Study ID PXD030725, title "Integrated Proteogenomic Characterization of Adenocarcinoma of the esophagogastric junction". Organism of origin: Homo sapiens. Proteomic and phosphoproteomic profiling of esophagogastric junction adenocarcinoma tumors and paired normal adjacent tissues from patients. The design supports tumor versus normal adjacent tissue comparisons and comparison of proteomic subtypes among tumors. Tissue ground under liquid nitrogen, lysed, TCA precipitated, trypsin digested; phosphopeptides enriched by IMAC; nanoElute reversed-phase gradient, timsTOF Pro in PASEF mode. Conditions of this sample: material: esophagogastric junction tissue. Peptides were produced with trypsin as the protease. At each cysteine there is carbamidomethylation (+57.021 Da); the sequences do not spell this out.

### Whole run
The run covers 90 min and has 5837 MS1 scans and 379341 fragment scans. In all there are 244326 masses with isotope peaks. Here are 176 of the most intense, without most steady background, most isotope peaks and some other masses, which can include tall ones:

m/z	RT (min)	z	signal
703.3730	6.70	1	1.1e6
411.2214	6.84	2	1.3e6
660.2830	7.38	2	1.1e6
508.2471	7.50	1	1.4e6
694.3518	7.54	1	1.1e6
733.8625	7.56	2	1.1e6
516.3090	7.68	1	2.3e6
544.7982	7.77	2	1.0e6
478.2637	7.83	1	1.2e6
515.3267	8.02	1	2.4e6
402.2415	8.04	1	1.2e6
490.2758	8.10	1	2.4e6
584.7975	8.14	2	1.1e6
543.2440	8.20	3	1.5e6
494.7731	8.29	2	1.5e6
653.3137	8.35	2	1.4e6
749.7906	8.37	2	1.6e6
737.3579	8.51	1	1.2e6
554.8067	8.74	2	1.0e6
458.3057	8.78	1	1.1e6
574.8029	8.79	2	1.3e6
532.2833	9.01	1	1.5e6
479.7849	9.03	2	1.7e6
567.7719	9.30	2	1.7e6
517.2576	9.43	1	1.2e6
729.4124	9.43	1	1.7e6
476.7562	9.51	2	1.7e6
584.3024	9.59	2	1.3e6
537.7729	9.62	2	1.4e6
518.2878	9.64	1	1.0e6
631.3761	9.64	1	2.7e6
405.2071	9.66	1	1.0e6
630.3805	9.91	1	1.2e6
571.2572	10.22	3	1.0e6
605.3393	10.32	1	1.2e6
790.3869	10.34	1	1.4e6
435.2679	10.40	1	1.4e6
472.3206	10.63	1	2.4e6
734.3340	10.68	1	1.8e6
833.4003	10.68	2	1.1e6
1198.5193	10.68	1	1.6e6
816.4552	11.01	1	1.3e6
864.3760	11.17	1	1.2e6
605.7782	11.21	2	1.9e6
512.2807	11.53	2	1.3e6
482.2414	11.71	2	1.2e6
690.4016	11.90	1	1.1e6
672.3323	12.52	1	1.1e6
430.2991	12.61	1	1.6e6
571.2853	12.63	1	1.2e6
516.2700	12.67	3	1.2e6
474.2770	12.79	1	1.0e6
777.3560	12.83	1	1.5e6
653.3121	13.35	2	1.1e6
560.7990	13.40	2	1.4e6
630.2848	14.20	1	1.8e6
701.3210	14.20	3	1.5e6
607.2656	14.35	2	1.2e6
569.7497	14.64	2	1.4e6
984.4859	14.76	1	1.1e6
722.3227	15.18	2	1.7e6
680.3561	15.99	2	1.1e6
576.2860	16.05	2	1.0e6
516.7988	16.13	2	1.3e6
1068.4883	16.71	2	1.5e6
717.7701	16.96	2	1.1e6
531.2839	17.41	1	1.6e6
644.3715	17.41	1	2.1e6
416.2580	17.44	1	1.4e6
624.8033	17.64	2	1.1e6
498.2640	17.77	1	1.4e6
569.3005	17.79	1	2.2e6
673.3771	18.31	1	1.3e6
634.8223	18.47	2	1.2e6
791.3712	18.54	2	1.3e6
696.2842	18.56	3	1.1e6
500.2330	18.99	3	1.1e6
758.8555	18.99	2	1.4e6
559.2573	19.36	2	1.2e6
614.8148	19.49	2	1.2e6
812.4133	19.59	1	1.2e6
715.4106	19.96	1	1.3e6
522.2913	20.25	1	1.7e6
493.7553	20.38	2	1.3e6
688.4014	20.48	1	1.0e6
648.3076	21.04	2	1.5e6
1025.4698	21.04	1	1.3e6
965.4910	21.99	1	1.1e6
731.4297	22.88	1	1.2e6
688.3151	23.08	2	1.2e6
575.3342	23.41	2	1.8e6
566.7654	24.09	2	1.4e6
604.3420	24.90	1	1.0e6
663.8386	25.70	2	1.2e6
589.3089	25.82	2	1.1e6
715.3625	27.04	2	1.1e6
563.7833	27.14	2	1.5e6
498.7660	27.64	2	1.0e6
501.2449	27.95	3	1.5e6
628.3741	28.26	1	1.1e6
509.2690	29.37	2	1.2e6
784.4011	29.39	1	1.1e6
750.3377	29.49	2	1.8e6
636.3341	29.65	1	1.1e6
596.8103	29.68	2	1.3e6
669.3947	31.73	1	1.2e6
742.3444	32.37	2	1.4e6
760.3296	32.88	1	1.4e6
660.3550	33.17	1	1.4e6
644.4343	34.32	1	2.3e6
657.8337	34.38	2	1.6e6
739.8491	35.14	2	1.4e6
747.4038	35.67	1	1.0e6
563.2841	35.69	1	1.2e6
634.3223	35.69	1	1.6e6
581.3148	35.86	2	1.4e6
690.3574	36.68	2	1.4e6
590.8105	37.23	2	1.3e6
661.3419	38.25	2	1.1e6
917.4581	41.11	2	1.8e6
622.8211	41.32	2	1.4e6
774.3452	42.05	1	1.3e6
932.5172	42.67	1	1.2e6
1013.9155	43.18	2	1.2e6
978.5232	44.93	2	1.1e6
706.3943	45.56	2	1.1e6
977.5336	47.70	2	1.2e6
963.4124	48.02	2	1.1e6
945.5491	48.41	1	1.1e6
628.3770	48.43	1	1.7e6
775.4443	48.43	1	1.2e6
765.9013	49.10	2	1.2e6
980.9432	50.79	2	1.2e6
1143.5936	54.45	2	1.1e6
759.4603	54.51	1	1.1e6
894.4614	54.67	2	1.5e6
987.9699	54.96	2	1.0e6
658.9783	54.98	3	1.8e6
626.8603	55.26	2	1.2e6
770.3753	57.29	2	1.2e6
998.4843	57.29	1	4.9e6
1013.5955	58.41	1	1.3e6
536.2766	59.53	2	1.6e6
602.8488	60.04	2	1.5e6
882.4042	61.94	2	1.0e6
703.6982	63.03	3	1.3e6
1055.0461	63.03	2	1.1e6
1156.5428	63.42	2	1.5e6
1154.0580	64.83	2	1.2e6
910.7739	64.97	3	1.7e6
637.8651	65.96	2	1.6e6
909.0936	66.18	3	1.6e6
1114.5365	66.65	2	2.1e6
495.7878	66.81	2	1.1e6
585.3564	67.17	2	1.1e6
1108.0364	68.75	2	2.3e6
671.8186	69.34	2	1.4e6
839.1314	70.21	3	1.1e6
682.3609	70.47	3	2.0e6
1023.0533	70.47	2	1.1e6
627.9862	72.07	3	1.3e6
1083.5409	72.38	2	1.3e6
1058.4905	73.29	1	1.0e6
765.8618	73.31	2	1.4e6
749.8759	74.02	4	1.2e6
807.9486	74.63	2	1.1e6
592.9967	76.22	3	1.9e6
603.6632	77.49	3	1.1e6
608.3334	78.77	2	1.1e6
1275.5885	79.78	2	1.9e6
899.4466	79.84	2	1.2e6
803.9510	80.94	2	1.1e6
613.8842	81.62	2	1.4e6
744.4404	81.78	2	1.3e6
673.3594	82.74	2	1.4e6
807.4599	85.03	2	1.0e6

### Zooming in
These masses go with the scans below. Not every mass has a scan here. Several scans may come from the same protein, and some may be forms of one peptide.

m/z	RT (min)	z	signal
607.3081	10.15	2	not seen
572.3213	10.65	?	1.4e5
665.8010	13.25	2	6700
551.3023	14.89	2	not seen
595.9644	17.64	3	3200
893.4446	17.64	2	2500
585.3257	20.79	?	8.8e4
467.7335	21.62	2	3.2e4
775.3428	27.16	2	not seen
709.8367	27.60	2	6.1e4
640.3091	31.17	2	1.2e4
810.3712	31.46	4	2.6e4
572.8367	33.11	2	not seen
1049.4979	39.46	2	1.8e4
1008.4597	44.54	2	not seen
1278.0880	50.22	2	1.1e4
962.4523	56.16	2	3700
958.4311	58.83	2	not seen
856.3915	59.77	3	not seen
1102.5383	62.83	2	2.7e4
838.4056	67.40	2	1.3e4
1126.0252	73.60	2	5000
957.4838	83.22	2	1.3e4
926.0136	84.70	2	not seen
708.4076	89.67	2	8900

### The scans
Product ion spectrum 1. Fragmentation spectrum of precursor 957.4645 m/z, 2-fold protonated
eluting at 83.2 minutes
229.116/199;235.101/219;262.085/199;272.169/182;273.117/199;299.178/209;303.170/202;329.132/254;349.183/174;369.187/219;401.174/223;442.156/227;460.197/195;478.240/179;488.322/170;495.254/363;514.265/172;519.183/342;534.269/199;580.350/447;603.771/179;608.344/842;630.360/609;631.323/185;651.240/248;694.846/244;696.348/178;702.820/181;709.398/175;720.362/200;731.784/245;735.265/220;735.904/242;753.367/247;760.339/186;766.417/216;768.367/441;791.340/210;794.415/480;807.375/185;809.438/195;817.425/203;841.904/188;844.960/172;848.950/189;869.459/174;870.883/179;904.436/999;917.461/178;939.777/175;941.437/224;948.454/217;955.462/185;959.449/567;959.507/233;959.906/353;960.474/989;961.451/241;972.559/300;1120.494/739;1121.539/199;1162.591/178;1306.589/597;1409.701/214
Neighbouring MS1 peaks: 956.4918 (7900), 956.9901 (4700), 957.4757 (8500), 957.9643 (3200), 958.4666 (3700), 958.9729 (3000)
Fragment matches:
* 630.36 = y6
* 960.47 = y10
* 1120.49 = y11 +C
* 1306.59 = y12 +W
* 495.25 = b4
* 608.34 = b5 +L
* 794.42 = b6 +W
* 580.35 = a5
* 948.45 = prec-H2O^2
Suggested sequence: SFIFLWCGSGEGLDLGR
Confidence: 90%
From: N(6)-adenosine-methyltransferase non-catalytic subunit METTL14 (METTL14, Q9HCE5)

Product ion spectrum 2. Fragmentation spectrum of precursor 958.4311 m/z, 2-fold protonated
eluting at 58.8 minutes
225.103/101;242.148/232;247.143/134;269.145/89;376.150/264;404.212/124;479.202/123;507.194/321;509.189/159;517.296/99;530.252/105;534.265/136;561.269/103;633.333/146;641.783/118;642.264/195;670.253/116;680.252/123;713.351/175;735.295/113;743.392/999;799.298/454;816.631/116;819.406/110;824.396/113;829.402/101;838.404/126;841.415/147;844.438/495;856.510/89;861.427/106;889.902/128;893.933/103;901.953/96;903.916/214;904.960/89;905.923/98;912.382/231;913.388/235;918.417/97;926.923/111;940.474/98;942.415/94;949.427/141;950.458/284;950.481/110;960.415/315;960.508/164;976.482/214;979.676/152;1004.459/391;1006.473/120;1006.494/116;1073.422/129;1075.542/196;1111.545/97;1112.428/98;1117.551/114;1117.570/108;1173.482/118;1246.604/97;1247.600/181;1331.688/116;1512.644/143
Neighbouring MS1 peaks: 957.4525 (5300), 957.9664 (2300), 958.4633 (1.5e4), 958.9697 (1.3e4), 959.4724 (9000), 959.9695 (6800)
Fragment matches:
* 404.21 = y3 +QEK
* 517.30 = y4 +L
* 743.39 = y6 +PE
* 844.44 = y7 +T
* 1004.46 = y8 +C
* 1117.55 = y9 +L
* 1246.60 = y10 +E
* 376.15 = b3 +M[Oxidation]LD
* 507.19 = b4 +M
* 670.25 = b5 +Y
* 799.30 = b6 +E
* 912.38 = b7 +L
* 1512.64 = b12
* 735.30 = b6-CH4SO
* 642.26 = a5
* 949.43 = prec-H2O^2
* 913.39 = b7 13C
Suggested sequence: M[Oxidation]LDMYELCTPELQEK
Confidence: 90%
Alternatives: MLDM[Oxidation]YELCTPELQEK (prob. 5%)
From: Ubiquitin carboxyl-terminal hydrolase 14 (USP14, P54578)

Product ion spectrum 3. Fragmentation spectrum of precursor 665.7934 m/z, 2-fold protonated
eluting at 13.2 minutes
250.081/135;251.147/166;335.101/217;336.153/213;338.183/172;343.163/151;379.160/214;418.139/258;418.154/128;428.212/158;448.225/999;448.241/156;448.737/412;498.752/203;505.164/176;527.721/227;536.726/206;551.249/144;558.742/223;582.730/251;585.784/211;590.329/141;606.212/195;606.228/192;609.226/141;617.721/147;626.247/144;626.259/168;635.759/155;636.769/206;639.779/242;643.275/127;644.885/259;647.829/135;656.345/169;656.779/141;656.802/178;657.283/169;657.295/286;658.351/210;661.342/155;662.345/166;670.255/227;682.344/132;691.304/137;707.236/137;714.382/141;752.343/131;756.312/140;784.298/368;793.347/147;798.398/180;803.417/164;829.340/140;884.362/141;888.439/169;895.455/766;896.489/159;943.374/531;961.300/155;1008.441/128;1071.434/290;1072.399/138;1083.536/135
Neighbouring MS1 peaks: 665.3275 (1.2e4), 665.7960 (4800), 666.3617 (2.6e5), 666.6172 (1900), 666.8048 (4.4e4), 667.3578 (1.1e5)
Fragment matches:
* 448.23 = y3 +SWR
* 661.34 = y5 +NV
* 798.40 = y6 +H
* 895.46 = y7 +P
* 498.75 = y8^2 +T
* 1083.54 = y9 +S
* 585.78 = y10^2 +S
* 335.10 = b3 +CSS
* 670.26 = b6 +TPH
* 784.30 = b7 +N
* 418.14 = b4-H2O
* 756.31 = a7
* 656.80 = prec-H2O^2
* 657.28 = prec-NH3^2
Suggested sequence: CSSTPHNVSWR
Confidence: 99%
From: Caspase-4 (CASP4, P49662) (or a close relative)

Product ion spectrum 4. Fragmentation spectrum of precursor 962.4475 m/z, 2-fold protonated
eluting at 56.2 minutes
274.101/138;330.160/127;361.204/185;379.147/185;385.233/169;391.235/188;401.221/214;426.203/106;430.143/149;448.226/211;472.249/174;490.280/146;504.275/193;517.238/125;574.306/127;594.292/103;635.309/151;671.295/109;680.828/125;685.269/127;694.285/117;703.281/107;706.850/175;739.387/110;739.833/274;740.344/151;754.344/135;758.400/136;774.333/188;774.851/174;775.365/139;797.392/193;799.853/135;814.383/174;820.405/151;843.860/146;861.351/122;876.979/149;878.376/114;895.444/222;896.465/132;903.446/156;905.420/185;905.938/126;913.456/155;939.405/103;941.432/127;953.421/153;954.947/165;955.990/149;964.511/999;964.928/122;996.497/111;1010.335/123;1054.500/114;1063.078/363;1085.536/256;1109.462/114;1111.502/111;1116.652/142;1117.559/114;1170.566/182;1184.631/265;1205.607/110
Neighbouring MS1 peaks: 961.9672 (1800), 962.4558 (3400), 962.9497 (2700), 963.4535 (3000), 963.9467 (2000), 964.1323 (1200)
Fragment matches:
* 361.20 = y2 +WR
* 448.23 = y3 +S
* 895.44 = y7
* 996.50 = y8 +T
* 1170.57 = y10 +SS
* 774.85 = y13^2 +AFC
* 594.29 = b5
* 953.42 = prec-H2O^2
Suggested sequence: DFIAFCSSTPHNVSWR
Confidence: 90%
From: Caspase-4 (CASP4, P49662) (or a close relative)

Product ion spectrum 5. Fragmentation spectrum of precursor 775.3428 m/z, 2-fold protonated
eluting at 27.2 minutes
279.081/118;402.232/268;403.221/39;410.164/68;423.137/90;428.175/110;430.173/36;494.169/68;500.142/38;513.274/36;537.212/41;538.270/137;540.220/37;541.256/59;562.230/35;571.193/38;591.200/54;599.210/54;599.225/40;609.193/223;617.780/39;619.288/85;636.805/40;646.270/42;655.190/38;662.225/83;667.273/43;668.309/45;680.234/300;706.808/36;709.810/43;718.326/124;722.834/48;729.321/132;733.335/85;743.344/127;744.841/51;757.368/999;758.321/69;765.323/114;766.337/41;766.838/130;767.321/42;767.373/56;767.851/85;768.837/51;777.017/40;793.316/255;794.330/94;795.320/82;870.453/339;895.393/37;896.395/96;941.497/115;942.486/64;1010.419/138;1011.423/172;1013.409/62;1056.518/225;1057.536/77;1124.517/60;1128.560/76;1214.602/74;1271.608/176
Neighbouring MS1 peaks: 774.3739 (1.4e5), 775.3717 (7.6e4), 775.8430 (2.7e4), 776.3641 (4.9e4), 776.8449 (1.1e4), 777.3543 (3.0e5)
Fragment matches:
* 402.23 = y4
* 757.37 = y7 +PEE
* 870.45 = y8 +L
* 941.50 = y9 +A
* 1056.52 = y10 +D
* 1214.60 = y12 +SA
* 1271.61 = y13 +G
* 279.08 = b2 +M[Oxidation]M
* 423.14 = b4 +GS
* 494.17 = b5 +A
* 609.19 = b6 +D
* 680.23 = b7 +A
* 793.32 = b8 +L
* 430.17 = b5-CH4SO
* 662.23 = b7-H2O
* 729.32 = b8-CH4SO
* 765.32 = a8
* 743.34 = prec-CH4SO^2
* 766.34 = prec-H2O^2
* 766.84 = prec-NH3^2
Suggested sequence: M[Oxidation]MGSADALPEEPSAK
Confidence: 60%
Alternatives: MM[Oxidation]GSADALPEEPSAK (prob. 40%)
From: Ubiquitin carboxyl-terminal hydrolase 14 (USP14, P54578)

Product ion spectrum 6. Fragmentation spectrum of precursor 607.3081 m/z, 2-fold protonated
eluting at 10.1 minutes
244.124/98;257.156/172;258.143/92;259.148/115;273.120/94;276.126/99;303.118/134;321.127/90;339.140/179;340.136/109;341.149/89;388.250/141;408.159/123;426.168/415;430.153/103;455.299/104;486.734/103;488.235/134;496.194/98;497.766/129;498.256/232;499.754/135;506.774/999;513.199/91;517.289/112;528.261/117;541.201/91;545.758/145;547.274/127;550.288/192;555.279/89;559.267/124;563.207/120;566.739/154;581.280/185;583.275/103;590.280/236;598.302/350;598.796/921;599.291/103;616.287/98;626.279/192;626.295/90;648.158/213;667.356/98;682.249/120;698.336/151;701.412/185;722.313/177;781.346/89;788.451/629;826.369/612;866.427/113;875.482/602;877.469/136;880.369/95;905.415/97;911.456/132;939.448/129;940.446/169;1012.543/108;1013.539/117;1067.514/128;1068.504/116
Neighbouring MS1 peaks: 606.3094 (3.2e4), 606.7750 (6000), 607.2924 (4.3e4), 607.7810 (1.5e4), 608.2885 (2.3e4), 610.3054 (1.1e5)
Fragment matches:
* 388.25 = y3 +IQK
* 517.29 = y4 +E
* 701.41 = y6 +IA
* 788.45 = y7 +S
* 875.48 = y8 +S
* 1012.54 = y9 +H
* 506.77 = y9^2
* 550.29 = y10^2 +S
* 339.14 = b3 +NSH
* 426.17 = b4 +S
* 513.20 = b5 +S
* 626.30 = b6 +I
* 826.37 = b8 +AE
* 939.45 = b9 +I
* 1067.51 = b10 +Q
* 258.14 = y2-NH3
* 497.77 = y9-H2O^2
* 498.26 = y9-NH3^2
* 321.13 = b3-H2O
* 408.16 = b4-H2O
* 911.46 = a9
* 598.30 = prec-H2O^2
* 598.80 = prec-NH3^2
* 1013.54 = y9 13C
Suggested sequence: NSHSSIAEIQK
Confidence: 99%
From: Vacuolar protein sorting-associated protein 37A (VPS37A, Q8NEZ2)

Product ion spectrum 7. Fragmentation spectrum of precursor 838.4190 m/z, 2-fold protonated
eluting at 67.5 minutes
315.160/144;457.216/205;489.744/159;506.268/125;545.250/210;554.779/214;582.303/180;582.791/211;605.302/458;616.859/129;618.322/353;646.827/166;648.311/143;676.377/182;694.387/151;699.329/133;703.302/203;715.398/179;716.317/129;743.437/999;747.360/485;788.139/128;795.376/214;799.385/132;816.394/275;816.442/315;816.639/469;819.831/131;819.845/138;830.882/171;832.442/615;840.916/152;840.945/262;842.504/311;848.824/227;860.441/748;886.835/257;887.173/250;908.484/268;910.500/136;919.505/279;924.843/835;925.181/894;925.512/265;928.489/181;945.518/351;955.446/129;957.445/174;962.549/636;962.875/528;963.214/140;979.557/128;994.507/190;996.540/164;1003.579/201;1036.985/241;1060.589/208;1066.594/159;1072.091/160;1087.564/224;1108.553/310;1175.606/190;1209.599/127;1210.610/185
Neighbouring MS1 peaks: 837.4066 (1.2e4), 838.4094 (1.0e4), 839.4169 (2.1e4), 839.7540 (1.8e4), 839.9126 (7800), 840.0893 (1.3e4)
Fragment matches:
* 618.32 = y5
* 747.36 = y6 +E
* 860.44 = y7 +I
* 1087.56 = y9 +NI
* 703.30 = b7
* 816.39 = b8 +I
Suggested sequence: IAADMSNIIENLDTR
Confidence: 90%
From: Phospholipase D1 (PLD1, Q13393)

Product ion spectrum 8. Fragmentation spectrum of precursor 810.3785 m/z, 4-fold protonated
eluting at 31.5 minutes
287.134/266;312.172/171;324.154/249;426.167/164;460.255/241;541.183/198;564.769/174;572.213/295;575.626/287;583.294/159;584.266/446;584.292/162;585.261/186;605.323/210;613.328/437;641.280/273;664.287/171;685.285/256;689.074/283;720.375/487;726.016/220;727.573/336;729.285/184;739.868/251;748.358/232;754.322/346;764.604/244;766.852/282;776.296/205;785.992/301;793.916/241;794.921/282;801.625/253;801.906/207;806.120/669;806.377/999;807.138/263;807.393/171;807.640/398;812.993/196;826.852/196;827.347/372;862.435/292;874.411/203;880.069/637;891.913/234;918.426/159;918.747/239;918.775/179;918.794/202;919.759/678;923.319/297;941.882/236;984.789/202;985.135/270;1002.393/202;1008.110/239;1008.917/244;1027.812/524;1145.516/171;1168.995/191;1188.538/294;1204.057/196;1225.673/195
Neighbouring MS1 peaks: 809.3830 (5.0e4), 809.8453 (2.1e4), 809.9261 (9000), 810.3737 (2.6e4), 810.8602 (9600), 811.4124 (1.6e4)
Fragment matches:
* 613.33 = y10^2
* 720.38 = y12^2 +VD
* 793.92 = y13^2 +F
* 862.44 = y14^2 +H
* 1145.52 = y18^2
* 880.07 = y21^3 +PHN
* 984.79 = y24^3 +SLN
* 287.13 = b3 +GTQ
* 826.85 = b14^2
* 584.27 = b6-NH3
* 685.29 = b12-H2O^2
* 806.12 = prec-NH3^4
* 806.38 = prec-NH3^4 13C
* 827.35 = b14^2 13C
Suggested sequence: GTQSLNPHNDYCQHFVDTGHRPQNFIR
Confidence: 90%
From: N(6)-adenosine-methyltransferase non-catalytic subunit METTL14 (METTL14, Q9HCE5)

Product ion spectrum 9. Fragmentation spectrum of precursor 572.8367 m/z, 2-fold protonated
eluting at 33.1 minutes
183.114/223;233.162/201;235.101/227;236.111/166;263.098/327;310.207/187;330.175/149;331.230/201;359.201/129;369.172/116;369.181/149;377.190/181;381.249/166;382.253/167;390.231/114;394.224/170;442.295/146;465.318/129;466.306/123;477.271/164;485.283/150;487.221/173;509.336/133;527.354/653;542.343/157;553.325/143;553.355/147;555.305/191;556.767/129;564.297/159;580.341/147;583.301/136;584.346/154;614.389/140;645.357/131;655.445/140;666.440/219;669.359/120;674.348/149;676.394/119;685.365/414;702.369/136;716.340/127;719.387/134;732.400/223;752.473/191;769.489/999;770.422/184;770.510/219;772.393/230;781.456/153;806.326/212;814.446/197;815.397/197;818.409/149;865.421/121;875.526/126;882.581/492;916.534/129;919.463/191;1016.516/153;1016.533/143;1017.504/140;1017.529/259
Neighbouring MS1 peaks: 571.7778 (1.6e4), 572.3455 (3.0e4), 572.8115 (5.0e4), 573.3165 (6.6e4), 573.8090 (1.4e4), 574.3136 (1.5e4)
Fragment matches:
* 331.23 = y3 +LAK
* 527.35 = y5 +PV
* 655.45 = y6 +K
* 769.49 = y7 +N
* 882.58 = y8 +I
* 263.10 = b2 +DF
* 814.45 = b7
* 752.47 = y7-NH3
* 381.25 = internal PVLA
Suggested sequence: DFINKPVLAK
Confidence: 99%
From: Phospholipase D1 (PLD1, Q13393)

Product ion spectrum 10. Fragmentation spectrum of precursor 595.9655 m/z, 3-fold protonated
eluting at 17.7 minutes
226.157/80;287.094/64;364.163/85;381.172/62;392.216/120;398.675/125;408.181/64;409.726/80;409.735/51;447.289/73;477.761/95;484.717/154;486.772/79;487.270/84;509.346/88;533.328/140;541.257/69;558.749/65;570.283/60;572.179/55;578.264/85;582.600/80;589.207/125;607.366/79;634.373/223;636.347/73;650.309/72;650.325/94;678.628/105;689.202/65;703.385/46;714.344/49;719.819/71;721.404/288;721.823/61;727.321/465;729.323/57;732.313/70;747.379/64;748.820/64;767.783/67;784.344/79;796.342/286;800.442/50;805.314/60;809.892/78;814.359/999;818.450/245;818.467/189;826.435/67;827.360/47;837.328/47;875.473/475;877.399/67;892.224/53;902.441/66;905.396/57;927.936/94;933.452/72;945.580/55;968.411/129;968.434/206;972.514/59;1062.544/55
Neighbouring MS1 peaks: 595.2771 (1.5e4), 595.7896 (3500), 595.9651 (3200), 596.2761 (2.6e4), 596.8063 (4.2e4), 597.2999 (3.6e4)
Fragment matches:
* 533.33 = y5
* 634.37 = y6 +T
* 721.40 = y7 +S
* 818.47 = y8 +P
* 409.74 = y8^2
* 875.47 = y9 +G
* 486.77 = y10^2 +P
* 226.16 = b2 +KP
* 727.32 = b6
* 364.16 = b6^2
* 814.36 = b7 +S
* 968.43 = b9 +PG
* 484.72 = b9^2
* 703.39 = y7-H2O
* 800.44 = y8-H2O
* 477.76 = y10-H2O^2
* 796.34 = b7-H2O
* 398.68 = b7-H2O^2
* 487.27 = y10^2 13C
Suggested sequence: KPQEEDSPGPSTSSVLK
Confidence: 99%
From: Selenoprotein S (SELENOS, Q9BQE4)

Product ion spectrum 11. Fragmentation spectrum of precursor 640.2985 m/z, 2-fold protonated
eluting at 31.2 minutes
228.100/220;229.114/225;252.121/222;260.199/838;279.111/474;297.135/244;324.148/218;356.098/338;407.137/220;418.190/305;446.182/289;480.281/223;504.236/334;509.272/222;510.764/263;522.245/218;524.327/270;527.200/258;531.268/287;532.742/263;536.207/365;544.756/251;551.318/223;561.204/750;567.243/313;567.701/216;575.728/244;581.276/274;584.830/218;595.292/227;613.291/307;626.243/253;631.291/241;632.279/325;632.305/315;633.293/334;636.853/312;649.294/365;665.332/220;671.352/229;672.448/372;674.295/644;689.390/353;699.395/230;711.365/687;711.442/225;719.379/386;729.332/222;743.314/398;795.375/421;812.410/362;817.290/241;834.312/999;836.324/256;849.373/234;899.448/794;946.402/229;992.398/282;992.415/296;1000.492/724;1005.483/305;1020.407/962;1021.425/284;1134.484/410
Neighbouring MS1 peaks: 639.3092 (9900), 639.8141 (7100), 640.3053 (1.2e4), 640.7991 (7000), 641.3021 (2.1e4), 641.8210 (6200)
Fragment matches:
* 260.20 = y2 +IK
* 719.38 = y5 +ICW
* 446.18 = b3 +RCE
* 561.20 = b4 +D
* 674.30 = b5 +I
* 834.31 = b6 +C
* 1020.41 = b7 +W
* 567.24 = b8^2 +I
* 817.29 = b6-NH3
* 418.19 = a3
* 992.40 = a7
* 631.29 = prec-H2O^2
Suggested sequence: RCEDICWIK
Confidence: 98%
From: N(6)-adenosine-methyltransferase non-catalytic subunit METTL14 (METTL14, Q9HCE5)

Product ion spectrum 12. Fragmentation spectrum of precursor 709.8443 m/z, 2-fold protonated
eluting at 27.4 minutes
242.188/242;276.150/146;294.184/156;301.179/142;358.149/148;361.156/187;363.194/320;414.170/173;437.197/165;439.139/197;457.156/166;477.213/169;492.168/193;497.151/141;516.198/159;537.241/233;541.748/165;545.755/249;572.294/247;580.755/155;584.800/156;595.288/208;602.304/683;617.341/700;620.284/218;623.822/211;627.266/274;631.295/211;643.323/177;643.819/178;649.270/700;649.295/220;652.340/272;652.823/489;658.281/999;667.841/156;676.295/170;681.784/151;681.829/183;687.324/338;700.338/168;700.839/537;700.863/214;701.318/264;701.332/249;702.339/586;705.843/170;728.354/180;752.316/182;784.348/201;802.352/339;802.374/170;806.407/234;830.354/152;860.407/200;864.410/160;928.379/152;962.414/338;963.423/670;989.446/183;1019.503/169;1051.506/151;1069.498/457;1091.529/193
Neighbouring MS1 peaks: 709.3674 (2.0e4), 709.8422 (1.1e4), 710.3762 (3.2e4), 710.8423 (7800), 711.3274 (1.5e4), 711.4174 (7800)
Fragment matches:
* 617.34 = y5
* 962.41 = y8 +DDD
* 545.76 = y9^2 +K
* 602.30 = y10^2 +L
* 652.82 = y11^2 +T
* 572.29 = b6
* 687.32 = b7 +D
* 802.35 = b8 +D
* 830.35 = y7-NH3
* 537.24 = y9-NH3^2
* 643.82 = y11-H2O^2
* 784.35 = b8-H2O
* 700.84 = prec-H2O^2
* 701.33 = prec-NH3^2
* 358.15 = internal WGN
Suggested sequence: GGTLKDDDWGNIK
Confidence: 99%
From: Ubiquitin carboxyl-terminal hydrolase 14 (USP14, P54578)

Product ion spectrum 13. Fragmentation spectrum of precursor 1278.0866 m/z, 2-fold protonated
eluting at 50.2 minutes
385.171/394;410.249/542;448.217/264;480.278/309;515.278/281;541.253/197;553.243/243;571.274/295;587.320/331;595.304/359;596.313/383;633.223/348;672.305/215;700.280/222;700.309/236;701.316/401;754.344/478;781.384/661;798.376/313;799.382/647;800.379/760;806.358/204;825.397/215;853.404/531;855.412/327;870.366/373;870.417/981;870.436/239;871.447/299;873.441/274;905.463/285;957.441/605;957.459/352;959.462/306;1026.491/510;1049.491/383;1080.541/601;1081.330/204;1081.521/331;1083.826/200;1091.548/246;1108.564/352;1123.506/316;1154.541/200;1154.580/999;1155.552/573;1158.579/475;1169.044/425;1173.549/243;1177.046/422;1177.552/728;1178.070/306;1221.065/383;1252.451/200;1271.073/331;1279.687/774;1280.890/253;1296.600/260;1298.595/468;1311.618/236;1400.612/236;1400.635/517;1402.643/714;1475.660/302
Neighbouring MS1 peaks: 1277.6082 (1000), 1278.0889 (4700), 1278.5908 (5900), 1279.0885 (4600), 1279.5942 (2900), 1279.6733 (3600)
Fragment matches:
* 480.28 = y4
* 595.30 = y5 +D
* 853.40 = y7 +EE
* 1080.54 = y9 +NL
* 1296.60 = y11 +SE
* 1049.49 = y19^2
* 1177.05 = y22^2 +PAS
* 571.27 = b6
* 700.31 = b7 +E
* 799.38 = b8 +V
* 870.42 = b9 +A
* 957.46 = b10 +S
* 1475.66 = b15
* 781.38 = b8-H2O
* 1026.49 = b11-H2O
* 1154.54 = b12-H2O
* 1177.55 = y22^2 13C
Suggested sequence: DSPASLEVASSQSSENLEEDAVYK
Confidence: 99%
From: Caspase-4 (CASP4, P49662)

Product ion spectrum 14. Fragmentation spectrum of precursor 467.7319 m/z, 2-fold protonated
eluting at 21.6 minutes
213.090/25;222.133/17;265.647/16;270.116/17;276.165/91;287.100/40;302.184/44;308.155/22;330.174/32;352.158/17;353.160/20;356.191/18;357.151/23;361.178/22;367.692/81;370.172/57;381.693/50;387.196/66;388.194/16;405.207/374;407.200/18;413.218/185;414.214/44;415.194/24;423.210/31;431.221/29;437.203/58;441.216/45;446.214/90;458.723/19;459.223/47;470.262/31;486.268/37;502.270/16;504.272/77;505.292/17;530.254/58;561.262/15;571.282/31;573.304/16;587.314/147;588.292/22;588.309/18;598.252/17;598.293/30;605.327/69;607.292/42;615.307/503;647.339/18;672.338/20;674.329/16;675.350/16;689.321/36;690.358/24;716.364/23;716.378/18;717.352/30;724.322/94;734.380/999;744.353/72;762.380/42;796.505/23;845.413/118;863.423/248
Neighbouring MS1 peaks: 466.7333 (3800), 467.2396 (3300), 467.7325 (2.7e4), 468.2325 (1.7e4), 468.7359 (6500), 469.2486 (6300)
Fragment matches: -
Suggested sequence: unassigned

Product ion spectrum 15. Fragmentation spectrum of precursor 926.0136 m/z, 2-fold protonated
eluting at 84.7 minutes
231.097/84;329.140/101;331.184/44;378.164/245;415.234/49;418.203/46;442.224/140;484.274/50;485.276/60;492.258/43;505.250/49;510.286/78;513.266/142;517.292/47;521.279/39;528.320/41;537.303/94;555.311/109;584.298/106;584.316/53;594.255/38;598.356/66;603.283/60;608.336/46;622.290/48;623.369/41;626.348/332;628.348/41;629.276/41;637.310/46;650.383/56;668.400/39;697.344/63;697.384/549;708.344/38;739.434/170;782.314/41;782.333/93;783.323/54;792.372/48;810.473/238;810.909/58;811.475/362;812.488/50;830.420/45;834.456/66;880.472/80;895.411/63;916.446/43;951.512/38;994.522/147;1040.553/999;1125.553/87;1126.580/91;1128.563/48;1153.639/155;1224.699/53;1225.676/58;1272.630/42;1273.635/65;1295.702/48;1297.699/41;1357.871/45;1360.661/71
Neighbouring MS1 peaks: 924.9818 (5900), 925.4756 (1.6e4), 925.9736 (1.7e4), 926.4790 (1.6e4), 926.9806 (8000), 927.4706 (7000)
Fragment matches:
* 505.25 = y4
* 1040.55 = y9
* 1153.64 = y10 +L
* 1224.70 = y11 +A
* 1295.70 = y12 +A
* 442.22 = b5
* 555.31 = b6 +L
* 626.35 = b7 +A
* 697.38 = b8 +A
* 810.47 = b9 +L
* 537.30 = b6-H2O
* 608.34 = b7-H2O
* 598.36 = a7
* 811.48 = b9 13C
Suggested sequence: LDAAALAALPPLLDAVCR as its M+1 isotope
Confidence: 85%
From: Cardiotrophin-1 (CTF1, Q16619)

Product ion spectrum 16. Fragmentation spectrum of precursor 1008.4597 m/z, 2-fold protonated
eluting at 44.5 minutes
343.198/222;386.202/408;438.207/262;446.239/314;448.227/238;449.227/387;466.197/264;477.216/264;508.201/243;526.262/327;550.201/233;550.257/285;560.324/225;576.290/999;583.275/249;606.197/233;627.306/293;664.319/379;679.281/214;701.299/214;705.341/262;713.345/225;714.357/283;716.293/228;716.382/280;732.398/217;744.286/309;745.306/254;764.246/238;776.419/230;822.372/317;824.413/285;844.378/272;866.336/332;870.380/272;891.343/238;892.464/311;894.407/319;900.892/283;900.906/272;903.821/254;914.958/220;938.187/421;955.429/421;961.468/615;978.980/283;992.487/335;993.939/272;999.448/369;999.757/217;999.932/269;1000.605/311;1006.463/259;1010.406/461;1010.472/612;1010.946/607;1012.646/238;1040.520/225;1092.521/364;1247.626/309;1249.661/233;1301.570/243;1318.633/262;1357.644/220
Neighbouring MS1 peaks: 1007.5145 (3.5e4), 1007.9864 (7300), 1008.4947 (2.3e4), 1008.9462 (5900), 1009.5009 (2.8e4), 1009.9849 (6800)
Fragment matches:
* 448.23 = y3 +CIR
* 576.29 = y4 +Q
* 776.42 = y6 +TV
* 1092.52 = y9 +MNA
* 844.38 = y14^2
* 900.91 = y15^2 +L
* 386.20 = b4
* 583.28 = b6-H2O
* 744.29 = b7-NH3
* 999.45 = prec-H2O^2
* 999.93 = prec-NH3^2
Suggested sequence: TNLGNTCYMNATVQCIR
Confidence: 75%
From: Ubiquitin carboxyl-terminal hydrolase 14 (USP14, P54578), if the peptide is right

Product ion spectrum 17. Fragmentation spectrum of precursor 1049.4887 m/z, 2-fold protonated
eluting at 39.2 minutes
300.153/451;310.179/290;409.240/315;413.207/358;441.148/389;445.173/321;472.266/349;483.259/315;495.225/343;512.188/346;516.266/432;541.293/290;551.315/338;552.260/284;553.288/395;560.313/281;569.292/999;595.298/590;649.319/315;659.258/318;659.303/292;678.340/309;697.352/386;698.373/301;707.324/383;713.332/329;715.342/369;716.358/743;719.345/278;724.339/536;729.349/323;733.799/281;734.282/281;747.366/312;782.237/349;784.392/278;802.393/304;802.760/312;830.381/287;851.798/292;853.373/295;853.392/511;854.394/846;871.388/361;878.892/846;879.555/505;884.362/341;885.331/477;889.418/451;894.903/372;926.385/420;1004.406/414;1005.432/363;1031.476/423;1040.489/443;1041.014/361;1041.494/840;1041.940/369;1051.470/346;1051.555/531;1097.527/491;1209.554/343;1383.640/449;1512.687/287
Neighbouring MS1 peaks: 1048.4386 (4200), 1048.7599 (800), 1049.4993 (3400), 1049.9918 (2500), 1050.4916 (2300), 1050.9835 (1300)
Fragment matches:
* 310.18 = y2 +YK
* 409.24 = y3 +V
* 595.30 = y5 +DA
* 724.34 = y6 +E
* 853.39 = y7 +E
* 1209.55 = y10 +ENL
* 1383.64 = y12 +SS
* 878.89 = y16^2
* 802.39 = b8
* 889.42 = b9 +S
* 707.32 = y6-NH3
* 569.29 = b6-H2O
* 697.35 = b7-H2O
* 784.39 = b8-H2O
* 1040.49 = prec-H2O^2
* 300.15 = internal EVA
Suggested sequence: LEVASSQSSENLEEDAVYK
Confidence: 99%
From: Caspase-4 (CASP4, P49662)

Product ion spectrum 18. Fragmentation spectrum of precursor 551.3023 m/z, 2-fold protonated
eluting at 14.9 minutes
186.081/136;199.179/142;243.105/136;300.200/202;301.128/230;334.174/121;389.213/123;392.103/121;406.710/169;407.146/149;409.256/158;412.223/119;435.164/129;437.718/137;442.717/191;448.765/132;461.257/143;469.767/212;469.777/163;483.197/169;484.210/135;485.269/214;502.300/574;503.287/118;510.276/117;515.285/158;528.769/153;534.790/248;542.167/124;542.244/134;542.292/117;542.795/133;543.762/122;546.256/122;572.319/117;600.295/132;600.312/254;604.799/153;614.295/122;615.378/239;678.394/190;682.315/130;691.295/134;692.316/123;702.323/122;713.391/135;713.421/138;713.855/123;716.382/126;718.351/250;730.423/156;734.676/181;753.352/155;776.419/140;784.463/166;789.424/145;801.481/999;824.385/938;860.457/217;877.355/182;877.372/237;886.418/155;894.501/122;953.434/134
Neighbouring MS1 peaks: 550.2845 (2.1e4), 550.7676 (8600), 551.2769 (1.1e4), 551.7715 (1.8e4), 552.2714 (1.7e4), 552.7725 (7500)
Fragment matches:
* 389.21 = y3 +QNK
* 502.30 = y4 +L
* 615.38 = y5 +I
* 801.48 = y7 +SV
* 469.78 = y8^2 +H
* 301.13 = b2 +YH
* 600.31 = b5 +SVI
* 713.39 = b6 +L
* 485.27 = y4-NH3
* 784.46 = y7-NH3
* 461.26 = y8-NH3^2
* 412.22 = b7-H2O^2
* 572.32 = a5
* 542.29 = prec-H2O^2
* 542.80 = prec-NH3^2
Suggested sequence: YHSVILQNK
Confidence: 99%
From: Protein arginine N-methyltransferase 2 (PRMT2, P55345)

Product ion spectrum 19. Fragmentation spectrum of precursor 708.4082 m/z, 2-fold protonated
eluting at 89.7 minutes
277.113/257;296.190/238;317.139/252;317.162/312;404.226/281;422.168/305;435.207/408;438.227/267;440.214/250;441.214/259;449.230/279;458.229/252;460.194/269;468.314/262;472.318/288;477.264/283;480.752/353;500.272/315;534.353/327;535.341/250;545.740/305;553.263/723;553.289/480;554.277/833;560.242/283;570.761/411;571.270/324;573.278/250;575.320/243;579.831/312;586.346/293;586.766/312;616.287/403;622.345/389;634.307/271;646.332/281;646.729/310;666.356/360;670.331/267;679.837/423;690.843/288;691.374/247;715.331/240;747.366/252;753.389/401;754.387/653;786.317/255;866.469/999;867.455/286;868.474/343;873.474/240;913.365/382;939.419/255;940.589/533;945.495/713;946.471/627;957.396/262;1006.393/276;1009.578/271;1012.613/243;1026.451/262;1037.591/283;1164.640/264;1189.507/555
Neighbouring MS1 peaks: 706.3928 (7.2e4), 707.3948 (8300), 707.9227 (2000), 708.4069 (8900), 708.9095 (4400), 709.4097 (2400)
Fragment matches:
* 940.59 = y8
* 573.28 = b6
* 670.33 = b7 +P
* 1009.58 = b10 +IIL
* 458.23 = b5-H2O
Suggested sequence: TSSSIPPIILLQF
Confidence: 60%
From: Ubiquitin carboxyl-terminal hydrolase 14 (USP14, P54578), if the peptide is right

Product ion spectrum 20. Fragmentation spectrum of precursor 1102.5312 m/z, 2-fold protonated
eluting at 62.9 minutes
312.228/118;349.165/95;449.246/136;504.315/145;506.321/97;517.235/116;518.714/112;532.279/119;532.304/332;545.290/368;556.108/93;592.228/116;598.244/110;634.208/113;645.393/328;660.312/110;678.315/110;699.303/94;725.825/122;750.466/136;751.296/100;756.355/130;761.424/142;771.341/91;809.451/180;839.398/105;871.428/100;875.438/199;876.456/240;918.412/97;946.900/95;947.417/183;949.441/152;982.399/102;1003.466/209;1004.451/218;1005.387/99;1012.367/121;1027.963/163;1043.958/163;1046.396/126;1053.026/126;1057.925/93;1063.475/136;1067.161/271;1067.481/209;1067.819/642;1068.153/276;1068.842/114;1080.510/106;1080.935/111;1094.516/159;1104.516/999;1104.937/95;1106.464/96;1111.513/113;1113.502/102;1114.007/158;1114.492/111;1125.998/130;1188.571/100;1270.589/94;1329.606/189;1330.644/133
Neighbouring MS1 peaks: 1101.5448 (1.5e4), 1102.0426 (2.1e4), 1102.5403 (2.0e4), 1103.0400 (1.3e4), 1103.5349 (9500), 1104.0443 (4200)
Fragment matches:
* 349.17 = y3 +SDK
* 545.29 = y5 +PV
* 660.31 = y6 +D
* 1329.61 = y12
* 918.41 = y16^2
* 946.90 = y17^2 +G
* 1003.47 = y18^2 +L
* 312.23 = b3 +VVL
* 532.30 = b5 +GY
* 645.39 = b6 +L
* 875.44 = b8 +DD
* 1188.57 = b11 +PSE
* 771.34 = y7-NH3
* 504.32 = a5
Suggested sequence: VVLGYLDDPSEDIQDPVSDK
Confidence: 99%
From: Phospholipase D1 (PLD1, Q13393)

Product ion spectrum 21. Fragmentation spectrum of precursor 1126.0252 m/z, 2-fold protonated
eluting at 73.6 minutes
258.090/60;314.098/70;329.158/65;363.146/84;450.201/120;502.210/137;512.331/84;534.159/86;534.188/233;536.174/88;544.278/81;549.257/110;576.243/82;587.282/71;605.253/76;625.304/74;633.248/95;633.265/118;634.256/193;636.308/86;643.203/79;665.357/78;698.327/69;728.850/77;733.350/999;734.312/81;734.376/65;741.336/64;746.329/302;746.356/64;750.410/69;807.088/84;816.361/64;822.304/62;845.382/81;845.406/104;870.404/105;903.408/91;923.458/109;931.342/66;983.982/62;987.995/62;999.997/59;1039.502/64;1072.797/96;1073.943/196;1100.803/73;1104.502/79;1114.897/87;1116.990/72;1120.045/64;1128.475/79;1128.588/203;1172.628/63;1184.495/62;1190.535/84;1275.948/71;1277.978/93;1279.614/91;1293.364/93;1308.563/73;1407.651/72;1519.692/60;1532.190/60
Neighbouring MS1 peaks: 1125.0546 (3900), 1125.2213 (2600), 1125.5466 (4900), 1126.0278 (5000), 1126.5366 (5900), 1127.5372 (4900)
Fragment matches:
* 450.20 = y4
* 636.31 = y6 +SV
* 733.35 = y7 +P
* 534.19 = b5
* 633.25 = b6 +V
* 746.33 = b7 +I
* 845.41 = b8 +V
* 314.10 = b3-H2O
Suggested sequence: DSEMAVIVQDTETVPSVMDGK
Confidence: 90%
From: Phospholipase D1 (PLD1, Q13393)

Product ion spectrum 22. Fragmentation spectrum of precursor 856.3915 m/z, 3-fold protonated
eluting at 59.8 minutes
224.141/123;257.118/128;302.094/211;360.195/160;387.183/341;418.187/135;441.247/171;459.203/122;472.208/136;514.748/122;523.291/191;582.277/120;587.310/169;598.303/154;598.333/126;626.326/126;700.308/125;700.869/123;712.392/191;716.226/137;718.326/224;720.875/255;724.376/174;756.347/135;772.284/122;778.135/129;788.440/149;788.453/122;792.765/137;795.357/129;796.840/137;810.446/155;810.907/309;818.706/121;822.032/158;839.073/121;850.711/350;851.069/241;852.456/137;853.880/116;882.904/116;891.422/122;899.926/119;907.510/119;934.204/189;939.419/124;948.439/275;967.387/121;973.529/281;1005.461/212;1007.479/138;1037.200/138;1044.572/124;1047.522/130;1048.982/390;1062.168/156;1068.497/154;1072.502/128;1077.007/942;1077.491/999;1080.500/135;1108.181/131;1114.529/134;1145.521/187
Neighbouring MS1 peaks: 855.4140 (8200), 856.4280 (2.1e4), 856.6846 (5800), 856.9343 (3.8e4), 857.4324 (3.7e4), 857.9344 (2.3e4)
Fragment matches:
* 360.20 = y3 +QGR
* 598.30 = y5 +TH
* 810.45 = y7 +VL
* 441.25 = y8^2 +A
* 700.87 = y12^2
* 810.91 = y14^2 +GY
* 1077.01 = y19^2
* 302.09 = b3 +ADD
* 472.21 = b5 +IG
* 939.42 = y16-NH3^2
* 1068.50 = y19-NH3^2
* 850.71 = prec-NH3^3
Suggested sequence: ADDIGSNNCGYYDLQAVLTHQGR
Confidence: 70%
From: Ubiquitin carboxyl-terminal hydrolase 14 (USP14, P54578), if the peptide is right

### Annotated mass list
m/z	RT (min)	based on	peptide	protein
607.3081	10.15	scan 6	NSHSSIAEIQK	VPS37A
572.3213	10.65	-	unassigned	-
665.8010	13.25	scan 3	CSSTPHNVSWR	CASP4 (or a close relative)
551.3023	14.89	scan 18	YHSVILQNK	PRMT2
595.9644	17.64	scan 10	KPQEEDSPGPSTSSVLK	SELENOS
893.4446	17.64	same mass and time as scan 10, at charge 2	KPQEEDSPGPSTSSVLK	SELENOS
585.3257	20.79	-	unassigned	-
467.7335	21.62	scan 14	unassigned	-
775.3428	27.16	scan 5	M[Oxidation]MGSADALPEEPSAK (site uncertain)	USP14
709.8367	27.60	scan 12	GGTLKDDDWGNIK	USP14
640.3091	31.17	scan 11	RCEDICWIK	METTL14
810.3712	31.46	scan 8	GTQSLNPHNDYCQHFVDTGHRPQNFIR	METTL14
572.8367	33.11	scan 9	DFINKPVLAK	PLD1
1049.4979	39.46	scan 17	LEVASSQSSENLEEDAVYK	CASP4
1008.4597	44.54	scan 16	TNLGNTCYMNATVQCIR (uncertain)	USP14, if the peptide is right
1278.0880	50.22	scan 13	DSPASLEVASSQSSENLEEDAVYK	CASP4
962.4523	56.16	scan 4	DFIAFCSSTPHNVSWR	CASP4 (or a close relative)
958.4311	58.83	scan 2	M[Oxidation]LDMYELCTPELQEK (site uncertain)	USP14
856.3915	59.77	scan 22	ADDIGSNNCGYYDLQAVLTHQGR (uncertain)	USP14, if the peptide is right
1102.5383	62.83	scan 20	VVLGYLDDPSEDIQDPVSDK	PLD1
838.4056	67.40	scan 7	IAADMSNIIENLDTR	PLD1
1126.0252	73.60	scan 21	DSEMAVIVQDTETVPSVMDGK	PLD1
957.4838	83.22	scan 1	SFIFLWCGSGEGLDLGR	METTL14
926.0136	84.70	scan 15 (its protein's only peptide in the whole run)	LDAAALAALPPLLDAVCR as its M+1 isotope	CTF1 (rests on one peptide)
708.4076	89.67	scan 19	TSSSIPPIILLQF (uncertain)	USP14, if the peptide is right

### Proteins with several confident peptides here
- Scans 1, 8 and 11: 3 peptides of N(6)-adenosine-methyltransferase non-catalytic subunit METTL14 (METTL14, Q9HCE5). These scans cover residues 109-135, 229-245 and 255-263 of its 456 residues.
- Scans 2, 5 and 12: 3 peptides of Ubiquitin carboxyl-terminal hydrolase 14 (USP14, P54578). These scans cover residues 50-62, 71-85 and 352-366 of its 494 residues. Scans 16, 19 and 22 may belong here too.
- Scans 3, 4, 13 and 17: 4 peptides of Caspase-4 (CASP4, P49662). These scans cover residues 270-293 and 299-314 of its 377 residues. 2 of the peptides could also come from a close relative.
- Scans 7, 9, 20 and 21: 4 peptides of Phospholipase D1 (PLD1, Q13393). These scans cover residues 17-31, 924-944, 962-981 and 1018-1027 of its 1074 residues.